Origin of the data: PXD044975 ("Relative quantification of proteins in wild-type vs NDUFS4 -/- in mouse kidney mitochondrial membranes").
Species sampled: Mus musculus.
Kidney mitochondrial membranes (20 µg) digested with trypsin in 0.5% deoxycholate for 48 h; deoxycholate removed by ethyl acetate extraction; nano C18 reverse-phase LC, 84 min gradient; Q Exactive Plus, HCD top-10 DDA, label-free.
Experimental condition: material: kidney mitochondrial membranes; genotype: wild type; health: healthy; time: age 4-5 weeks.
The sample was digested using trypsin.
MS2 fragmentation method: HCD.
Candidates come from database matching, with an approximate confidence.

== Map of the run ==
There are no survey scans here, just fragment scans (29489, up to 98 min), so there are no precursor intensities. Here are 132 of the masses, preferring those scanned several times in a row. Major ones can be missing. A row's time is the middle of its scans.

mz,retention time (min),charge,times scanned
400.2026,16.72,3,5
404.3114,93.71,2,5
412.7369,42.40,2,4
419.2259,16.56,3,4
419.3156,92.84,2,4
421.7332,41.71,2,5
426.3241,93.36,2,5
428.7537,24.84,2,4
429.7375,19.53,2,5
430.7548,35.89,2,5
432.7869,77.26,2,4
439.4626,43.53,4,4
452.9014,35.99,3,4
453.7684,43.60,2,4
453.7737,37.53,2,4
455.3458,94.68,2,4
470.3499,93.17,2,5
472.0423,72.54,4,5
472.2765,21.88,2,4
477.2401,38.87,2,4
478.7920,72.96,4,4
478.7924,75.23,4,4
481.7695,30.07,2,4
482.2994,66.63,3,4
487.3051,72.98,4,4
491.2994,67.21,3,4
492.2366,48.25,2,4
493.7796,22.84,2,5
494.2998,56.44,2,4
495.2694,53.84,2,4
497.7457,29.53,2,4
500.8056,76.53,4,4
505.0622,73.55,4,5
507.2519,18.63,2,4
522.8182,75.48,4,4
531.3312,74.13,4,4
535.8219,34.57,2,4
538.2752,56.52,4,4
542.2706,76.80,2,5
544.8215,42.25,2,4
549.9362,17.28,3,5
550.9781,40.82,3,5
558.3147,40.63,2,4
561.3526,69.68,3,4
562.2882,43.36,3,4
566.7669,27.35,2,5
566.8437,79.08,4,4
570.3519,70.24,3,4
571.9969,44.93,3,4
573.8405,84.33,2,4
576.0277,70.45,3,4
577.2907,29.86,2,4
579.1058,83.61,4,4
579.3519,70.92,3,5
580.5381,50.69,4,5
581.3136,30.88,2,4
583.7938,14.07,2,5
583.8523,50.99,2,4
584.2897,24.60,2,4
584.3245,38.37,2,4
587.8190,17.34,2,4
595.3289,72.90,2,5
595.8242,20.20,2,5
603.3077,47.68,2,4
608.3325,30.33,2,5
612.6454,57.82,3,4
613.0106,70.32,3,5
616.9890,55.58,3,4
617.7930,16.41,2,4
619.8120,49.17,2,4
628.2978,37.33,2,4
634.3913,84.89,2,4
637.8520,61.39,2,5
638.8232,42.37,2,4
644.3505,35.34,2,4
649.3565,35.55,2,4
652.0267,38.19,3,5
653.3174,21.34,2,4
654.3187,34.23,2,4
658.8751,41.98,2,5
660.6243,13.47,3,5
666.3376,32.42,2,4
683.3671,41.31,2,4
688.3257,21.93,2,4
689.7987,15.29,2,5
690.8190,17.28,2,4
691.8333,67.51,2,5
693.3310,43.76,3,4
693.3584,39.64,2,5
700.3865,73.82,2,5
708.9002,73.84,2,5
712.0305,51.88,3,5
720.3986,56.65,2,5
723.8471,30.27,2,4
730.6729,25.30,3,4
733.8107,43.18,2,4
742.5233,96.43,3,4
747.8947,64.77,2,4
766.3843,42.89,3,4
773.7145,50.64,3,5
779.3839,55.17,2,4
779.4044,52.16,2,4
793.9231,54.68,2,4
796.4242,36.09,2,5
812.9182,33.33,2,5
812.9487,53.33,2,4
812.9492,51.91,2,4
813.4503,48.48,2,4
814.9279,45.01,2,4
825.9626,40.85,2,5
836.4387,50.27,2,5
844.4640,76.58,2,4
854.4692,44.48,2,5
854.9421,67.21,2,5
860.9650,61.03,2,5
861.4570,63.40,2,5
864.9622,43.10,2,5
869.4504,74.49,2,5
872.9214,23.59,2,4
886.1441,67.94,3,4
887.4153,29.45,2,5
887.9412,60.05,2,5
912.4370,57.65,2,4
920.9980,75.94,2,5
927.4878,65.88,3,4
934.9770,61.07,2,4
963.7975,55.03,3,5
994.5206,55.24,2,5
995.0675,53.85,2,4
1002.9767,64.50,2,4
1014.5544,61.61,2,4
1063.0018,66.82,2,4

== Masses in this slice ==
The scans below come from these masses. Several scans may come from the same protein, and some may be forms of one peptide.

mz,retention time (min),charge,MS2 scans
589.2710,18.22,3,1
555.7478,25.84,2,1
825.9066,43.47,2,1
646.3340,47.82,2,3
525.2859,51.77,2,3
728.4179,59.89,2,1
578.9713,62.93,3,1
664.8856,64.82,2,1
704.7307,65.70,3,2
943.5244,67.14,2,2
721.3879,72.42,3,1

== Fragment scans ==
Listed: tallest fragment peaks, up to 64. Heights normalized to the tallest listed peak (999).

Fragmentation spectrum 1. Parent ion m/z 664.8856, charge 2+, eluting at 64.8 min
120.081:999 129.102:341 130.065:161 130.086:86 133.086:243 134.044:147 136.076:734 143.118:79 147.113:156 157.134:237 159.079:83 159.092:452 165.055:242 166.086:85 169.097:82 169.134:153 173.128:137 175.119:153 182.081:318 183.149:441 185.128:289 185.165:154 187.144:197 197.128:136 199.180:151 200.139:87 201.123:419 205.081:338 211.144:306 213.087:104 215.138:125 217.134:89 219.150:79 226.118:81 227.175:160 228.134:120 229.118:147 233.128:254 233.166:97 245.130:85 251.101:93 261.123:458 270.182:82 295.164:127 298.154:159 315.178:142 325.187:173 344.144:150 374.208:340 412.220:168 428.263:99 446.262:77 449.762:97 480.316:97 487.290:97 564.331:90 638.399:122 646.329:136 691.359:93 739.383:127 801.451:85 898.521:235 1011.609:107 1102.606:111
Best hit: WKLPIPYILAD
Confidence in the match: very strong
Competing matches: none
Peak identities: 134.044 y1, 136.076 Imm-Y, 159.092 Imm-W, 205.081 y2, 298.154 b2-17, 315.178 b2, 374.208 IPY internal, 428.263 b3, 449.762 b7^2, 487.290 IPYI internal, 638.399 b5, 691.359 y6, 898.521 b7, 1011.609 b8

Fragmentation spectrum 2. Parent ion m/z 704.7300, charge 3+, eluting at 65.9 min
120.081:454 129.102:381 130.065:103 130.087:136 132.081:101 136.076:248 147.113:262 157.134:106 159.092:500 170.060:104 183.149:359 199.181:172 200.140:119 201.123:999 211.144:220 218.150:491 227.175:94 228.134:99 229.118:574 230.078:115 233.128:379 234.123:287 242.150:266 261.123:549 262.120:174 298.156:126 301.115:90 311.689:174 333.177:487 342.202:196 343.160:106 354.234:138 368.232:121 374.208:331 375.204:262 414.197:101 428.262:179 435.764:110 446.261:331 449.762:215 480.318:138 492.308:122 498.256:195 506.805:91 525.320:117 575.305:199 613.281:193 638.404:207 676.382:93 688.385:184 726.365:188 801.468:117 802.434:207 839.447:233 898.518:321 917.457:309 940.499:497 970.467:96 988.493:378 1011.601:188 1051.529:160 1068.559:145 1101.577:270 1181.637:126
Compared with scan 1, this peptide measures about 783.41 Da heavier. The peaks in common include that scan's b3, b5, b7, b7^2 and b8. Shifted by that mass: scan 1's y1 to 917.457 (y8 here), y2 to 988.493 (y9 here).
Best hit: WKLPIPYILADNLELN[+0.9840]AK
Confidence in the match: very strong
Competing matches: none
Peak identities: 129.102 y1-18, 130.087 y1-17, 136.076 Imm-Y, 147.113 y1, 159.092 Imm-W, 183.149 LP-28 internal, 199.181 IL-28 internal, 200.140 y2-18, 201.123 y2-17, 211.144 LP internal, 218.150 y2, 227.175 IL internal, 228.134 NL internal, 229.118 LN[+0.9840] internal, 230.078 DN internal, 233.128 PY-28 internal, 261.123 PY internal, 298.156 b2-17, 301.115 ADN internal, 333.177 y3, 343.160 DNL internal, 368.232 b6^2, 374.208 IPY internal, 414.197 LADN internal, 428.262 b3, 446.261 y4, 449.762 b7^2, 525.320 b4, 575.305 y5, 638.404 b5, 688.385 y6, 802.434 y7, 898.518 b7, 917.457 y8, 988.493 y9, 1011.601 b8, 1101.577 y10

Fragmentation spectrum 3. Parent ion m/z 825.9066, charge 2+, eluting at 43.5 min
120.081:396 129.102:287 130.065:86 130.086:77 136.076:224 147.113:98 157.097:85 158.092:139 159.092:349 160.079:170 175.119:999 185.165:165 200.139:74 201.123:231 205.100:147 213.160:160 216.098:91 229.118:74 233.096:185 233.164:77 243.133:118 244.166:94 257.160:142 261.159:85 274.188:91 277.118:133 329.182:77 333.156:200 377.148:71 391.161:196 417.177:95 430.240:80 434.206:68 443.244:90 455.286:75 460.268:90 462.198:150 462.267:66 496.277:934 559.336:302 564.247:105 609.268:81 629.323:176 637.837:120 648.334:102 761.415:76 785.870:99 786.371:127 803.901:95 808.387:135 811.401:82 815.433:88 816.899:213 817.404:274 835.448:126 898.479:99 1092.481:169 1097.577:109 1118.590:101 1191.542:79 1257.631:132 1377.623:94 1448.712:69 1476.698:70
Best hit: MTGSPADRFEVWVR
Confidence in the match: very strong
Competing matches: none
Peak identities: 120.081 Imm-F, 158.092 y1-17, 159.092 Imm-W, 175.119 y1, 201.123 EV-28 internal, 205.100 a2, 229.118 EV internal, 233.096 b2, 257.160 y2-17, 274.188 y2, 277.118 FE internal, 377.148 b4, 443.244 y3-17, 460.268 y3, 496.277 y7^2, 559.336 y4, 629.323 y10-17^2, 637.837 y10^2, 816.899 p-18^2, 817.404 p-18^2 M+1, 835.448 y6, 1092.481 b10, 1191.542 b11, 1257.631 y10-17, 1377.623 b12, 1476.698 b13

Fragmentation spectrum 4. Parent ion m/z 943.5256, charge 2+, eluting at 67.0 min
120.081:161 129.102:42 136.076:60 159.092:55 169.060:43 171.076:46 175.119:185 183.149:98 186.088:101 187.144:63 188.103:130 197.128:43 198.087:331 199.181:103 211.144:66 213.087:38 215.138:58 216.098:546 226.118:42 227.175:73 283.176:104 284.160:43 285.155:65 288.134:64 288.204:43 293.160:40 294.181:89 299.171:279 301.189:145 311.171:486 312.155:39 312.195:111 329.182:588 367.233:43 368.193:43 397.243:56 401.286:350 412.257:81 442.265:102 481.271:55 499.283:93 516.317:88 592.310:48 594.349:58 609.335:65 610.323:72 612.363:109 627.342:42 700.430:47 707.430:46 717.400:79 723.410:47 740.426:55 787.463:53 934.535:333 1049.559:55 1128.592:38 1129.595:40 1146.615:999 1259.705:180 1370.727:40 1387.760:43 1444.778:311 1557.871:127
Best hit: NTIIGQLPDFSAIDLIR
Confidence in the match: very strong
Competing matches: none
Peak identities: 120.081 Imm-F, 175.119 y1, 183.149 LP-28 internal, 186.088 GQ internal, 187.144 TI-28 internal, 188.103 a2, 197.128 TI-18 internal, 198.087 b2-18, 199.181 II-28 internal, 211.144 LP internal, 213.087 PD internal, 215.138 TI internal, 216.098 b2, 227.175 II internal, 288.204 y2, 299.171 IGQ internal, 301.189 a3, 311.171 b3-18, 312.155 b3-17, 329.182 b3, 401.286 y3, 412.257 IIGQ internal, 442.265 b4, 481.271 b5-18, 499.283 b5, 516.317 y4, 609.335 b6-18, 610.323 b6-17, 612.363 y5-17, 627.342 b6, 700.430 y6, 723.410 b7-17, 740.426 b7, 787.463 y7, 934.535 y8, 1049.559 y9, 1128.592 y10-18, 1129.595 y10-17, 1146.615 y10, 1259.705 y11, 1370.727 b13, 1387.760 y12, 1444.778 y13, 1557.871 y14

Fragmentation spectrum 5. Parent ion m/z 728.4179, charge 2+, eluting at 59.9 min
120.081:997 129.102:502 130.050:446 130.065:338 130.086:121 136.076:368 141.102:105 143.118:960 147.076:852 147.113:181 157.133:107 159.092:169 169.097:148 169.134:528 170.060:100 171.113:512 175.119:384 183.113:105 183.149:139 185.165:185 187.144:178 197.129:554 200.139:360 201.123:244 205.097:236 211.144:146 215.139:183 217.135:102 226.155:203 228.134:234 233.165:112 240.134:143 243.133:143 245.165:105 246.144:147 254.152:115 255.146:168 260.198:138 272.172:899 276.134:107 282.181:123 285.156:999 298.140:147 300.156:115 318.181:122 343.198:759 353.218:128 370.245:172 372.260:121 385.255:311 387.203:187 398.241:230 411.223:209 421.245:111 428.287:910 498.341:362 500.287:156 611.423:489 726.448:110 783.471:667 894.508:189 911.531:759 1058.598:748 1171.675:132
Best hit: GLNLFQGDILLPR
Confidence in the match: very strong
Competing matches: none
Peak identities: 120.081 Imm-F, 143.118 a2, 171.113 b2, 175.119 y1, 183.149 LP-28 internal, 200.139 LN-28 internal, 211.144 LP internal, 228.134 LN internal, 255.146 y2-17, 272.172 y2, 276.134 FQ internal, 285.156 b3, 370.245 a4, 385.255 y3, 398.241 b4, 498.341 y4, 611.423 y5, 726.448 y6, 783.471 y7, 894.508 y8-17, 911.531 y8, 1058.598 y9, 1171.675 y10

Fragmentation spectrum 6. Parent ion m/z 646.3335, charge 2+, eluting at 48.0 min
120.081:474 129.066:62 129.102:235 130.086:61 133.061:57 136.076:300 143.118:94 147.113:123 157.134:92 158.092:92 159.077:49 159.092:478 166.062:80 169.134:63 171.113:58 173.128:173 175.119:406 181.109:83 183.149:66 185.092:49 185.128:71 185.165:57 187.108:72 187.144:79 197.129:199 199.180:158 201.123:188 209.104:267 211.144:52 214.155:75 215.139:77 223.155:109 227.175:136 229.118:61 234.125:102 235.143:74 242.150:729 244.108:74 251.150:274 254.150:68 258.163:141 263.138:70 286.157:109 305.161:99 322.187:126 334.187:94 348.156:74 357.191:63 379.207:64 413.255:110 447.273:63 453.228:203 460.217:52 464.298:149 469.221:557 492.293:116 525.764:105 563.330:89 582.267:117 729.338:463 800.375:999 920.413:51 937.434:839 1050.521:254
Best hit: GAILHAFEMFR
Confidence in the match: very strong
Competing matches: none
Peak identities: 120.081 Imm-F, 129.066 b2, 157.134 AI-28 internal, 158.092 y1-17, 175.119 y1, 181.109 HA-28 internal, 185.128 AI internal, 199.180 IL-28 internal, 209.104 HA internal, 214.155 a3, 223.155 LH-28 internal, 227.175 IL internal, 242.150 b3, 251.150 LH internal, 305.161 y2-17, 322.187 y2, 348.156 AFE internal, 453.228 y3, 460.217 y7-18^2, 464.298 a5, 469.221 y7^2, 492.293 b5, 525.764 y8^2, 563.330 b6, 582.267 y4, 729.338 y5, 800.375 y6, 920.413 y7-17, 937.434 y7, 1050.521 y8

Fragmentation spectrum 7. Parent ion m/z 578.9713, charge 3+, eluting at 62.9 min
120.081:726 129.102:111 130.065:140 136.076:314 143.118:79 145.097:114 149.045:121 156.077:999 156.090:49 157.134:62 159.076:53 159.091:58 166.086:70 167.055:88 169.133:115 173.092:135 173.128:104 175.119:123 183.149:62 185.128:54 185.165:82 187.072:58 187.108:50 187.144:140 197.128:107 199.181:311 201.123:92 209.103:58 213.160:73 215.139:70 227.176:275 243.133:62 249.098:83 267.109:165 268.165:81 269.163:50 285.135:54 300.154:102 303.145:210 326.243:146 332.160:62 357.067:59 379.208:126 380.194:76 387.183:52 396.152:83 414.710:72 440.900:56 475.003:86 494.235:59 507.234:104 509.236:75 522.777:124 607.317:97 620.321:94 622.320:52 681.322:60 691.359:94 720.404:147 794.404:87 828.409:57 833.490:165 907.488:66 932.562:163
Best hit: ATIEHEILHALGFFH
Confidence in the match: very strong
Competing matches: none
Peak identities: 120.081 Imm-F, 145.097 a2, 156.077 y1, 173.092 b2, 268.165 b3-18, 285.135 y2-18, 303.145 y2, 332.160 b6-18^2, 379.208 HALG internal, 380.194 IEH internal, 396.152 EHE internal, 414.710 y7^2, 507.234 y4, 509.236 IEHE internal, 522.777 b9^2, 620.321 y5, 681.322 b6, 691.359 y6, 794.404 b7, 828.409 y7, 907.488 b8

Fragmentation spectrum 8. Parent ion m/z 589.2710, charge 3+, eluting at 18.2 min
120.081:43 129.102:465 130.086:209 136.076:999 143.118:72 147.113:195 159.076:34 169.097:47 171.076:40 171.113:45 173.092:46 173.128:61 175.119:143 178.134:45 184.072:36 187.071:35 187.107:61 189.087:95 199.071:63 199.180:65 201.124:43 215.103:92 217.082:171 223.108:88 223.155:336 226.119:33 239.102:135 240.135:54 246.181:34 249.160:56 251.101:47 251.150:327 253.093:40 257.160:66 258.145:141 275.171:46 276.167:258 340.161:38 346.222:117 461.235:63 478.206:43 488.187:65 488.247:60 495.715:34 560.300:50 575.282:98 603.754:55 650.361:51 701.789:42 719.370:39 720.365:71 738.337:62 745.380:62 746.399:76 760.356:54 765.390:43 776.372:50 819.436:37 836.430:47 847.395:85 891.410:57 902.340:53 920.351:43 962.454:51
Best hit: HLLN[+0.9840]GSDHDTDVGEQK
Confidence in the match: strong
Competing matches: none
Peak identities: 129.102 y1-18, 130.086 y1-17, 147.113 y1, 223.155 a2, 240.135 b4^2, 251.150 b2, 257.160 y2-18, 258.145 y2-17, 275.171 y2, 346.222 b3-18, 461.235 y4, 495.715 b9^2, 560.300 y5, 603.754 b11^2, 701.789 y13^2, 738.337 b7, 776.372 y7, 891.410 y8

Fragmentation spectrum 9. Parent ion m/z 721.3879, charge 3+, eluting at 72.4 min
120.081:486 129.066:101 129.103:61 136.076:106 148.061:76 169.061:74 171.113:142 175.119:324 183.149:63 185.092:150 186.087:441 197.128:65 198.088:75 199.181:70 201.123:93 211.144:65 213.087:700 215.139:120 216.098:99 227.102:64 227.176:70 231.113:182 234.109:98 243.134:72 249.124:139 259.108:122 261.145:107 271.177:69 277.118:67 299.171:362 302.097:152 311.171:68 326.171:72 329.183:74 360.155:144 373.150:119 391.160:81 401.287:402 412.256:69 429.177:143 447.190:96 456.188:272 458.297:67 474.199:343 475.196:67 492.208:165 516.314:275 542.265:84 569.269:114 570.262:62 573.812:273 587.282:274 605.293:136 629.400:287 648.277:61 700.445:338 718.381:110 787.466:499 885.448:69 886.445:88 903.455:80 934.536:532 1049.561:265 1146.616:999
Compared with scan 4, this peptide measures about 276.11 Da heavier. Shared peaks include that scan's y1, y3, y4, y7, y8, y9 and y10. Moved by the same mass: that scan's b2 to 492.208 (b4 here), b3 to 605.293 (b5 here), b4 to 718.381 (b6 here), b6 to 903.455 (b8 here).
Best hit: EFNTIIGQLPDFSAIDLIR
Confidence in the match: very strong
Competing matches: none
Peak identities: 120.081 Imm-F, 171.113 IG internal, 175.119 y1, 183.149 LP-28 internal, 185.092 PD-28 internal, 186.087 GQ internal, 197.128 TI-18 internal, 198.088 NT-18 internal, 199.181 II-28 internal, 211.144 LP internal, 213.087 PD internal, 215.139 TI internal, 216.098 NT internal, 227.176 II internal, 249.124 a2, 259.108 b2-18, 271.177 y2-17, 277.118 b2, 299.171 IGQ internal, 311.171 NTI-18 internal, 326.171 LPD internal, 329.183 NTI internal, 360.155 PDF internal, 373.150 b3-18, 391.160 b3, 401.287 y3, 412.256 IIGQ internal, 447.190 PDFS internal, 474.199 b4-18, 492.208 b4, 516.314 y4, 573.812 y10^2, 587.282 b5-18, 605.293 b5, 629.400 y5, 718.381 b6, 787.466 y7, 885.448 b8-18, 903.455 b8, 934.536 y8, 1049.561 y9, 1146.616 y10

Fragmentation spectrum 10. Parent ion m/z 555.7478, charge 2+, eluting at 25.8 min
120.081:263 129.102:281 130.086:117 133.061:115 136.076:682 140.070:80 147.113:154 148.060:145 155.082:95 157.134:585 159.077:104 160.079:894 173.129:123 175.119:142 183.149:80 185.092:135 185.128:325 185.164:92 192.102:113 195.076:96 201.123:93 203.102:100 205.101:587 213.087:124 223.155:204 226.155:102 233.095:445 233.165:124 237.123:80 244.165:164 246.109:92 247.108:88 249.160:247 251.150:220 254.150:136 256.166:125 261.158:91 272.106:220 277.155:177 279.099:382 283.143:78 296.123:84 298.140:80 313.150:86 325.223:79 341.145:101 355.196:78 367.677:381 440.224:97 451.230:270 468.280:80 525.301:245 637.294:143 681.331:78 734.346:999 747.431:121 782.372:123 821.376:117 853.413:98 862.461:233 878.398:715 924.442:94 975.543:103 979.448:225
Best hit: MTGSPADRFE
Confidence in the match: very strong
Competing matches: none
Peak identities: 120.081 Imm-F, 148.060 y1, 205.101 a2, 233.095 b2, 246.109 TGS internal, 272.106 b3-18, 313.150 GSPA internal, 367.677 y6^2, 440.224 PADR internal, 451.230 y3, 637.294 y5, 734.346 y6, 821.376 y7, 878.398 y8, 979.448 y9

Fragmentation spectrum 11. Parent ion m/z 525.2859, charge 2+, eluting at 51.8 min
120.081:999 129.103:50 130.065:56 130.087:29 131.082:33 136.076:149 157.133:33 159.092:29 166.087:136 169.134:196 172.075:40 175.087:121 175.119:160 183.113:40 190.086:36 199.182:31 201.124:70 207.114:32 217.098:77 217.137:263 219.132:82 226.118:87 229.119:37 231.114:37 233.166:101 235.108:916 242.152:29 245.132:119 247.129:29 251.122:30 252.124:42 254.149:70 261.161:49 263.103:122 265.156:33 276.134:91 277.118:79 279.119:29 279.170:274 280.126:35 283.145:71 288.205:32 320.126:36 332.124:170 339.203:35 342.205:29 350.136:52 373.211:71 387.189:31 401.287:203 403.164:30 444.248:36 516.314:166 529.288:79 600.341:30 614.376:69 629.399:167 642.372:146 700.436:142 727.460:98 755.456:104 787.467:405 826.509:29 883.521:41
Compared with scan 4, this peptide measures about 836.48 Da lighter. Shared peaks include that scan's y1, y2, y3, y4, y6 and y7.
Best hit: DFSAIDLIR
Confidence in the match: very strong
Competing matches: none
Peak identities: 120.081 Imm-F, 175.119 y1, 201.124 ID-28 internal, 229.119 ID internal, 235.108 a2, 263.103 b2, 288.205 y2, 332.124 b3-18, 342.205 y6-17^2, 350.136 b3, 387.189 SAID internal, 401.287 y3, 403.164 b4-18, 516.314 y4, 629.399 y5, 700.436 y6, 787.467 y7

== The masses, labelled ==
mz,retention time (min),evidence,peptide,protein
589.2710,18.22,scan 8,HLLN[+0.9840]GSDHDTDVGEQK,Mep1a
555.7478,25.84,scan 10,MTGSPADRFE,Mep1a
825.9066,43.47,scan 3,MTGSPADRFEVWVR,Mep1a
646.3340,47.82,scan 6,GAILHAFEMFR,Mep1a
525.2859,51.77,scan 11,DFSAIDLIR,Mep1a
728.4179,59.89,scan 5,GLNLFQGDILLPR,Mep1a
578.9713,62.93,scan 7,ATIEHEILHALGFFH,Mep1a
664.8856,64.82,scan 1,WKLPIPYILAD,Mep1a
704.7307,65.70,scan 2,WKLPIPYILADNLELN[+0.9840]AK,Mep1a
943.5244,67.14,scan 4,NTIIGQLPDFSAIDLIR,Mep1a
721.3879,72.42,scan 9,EFNTIIGQLPDFSAIDLIR,Mep1a

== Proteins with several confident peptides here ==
- Scans 1, 2, 3, 4, 5, 6, 7, 8, 9, 10 and 11: 11 peptides of Meprin A subunit alpha (Mep1a, P28825). These scans cover residues 25-40, 50-62, 74-102, 150-164, 233-251 and 349-362 of its 747 residues.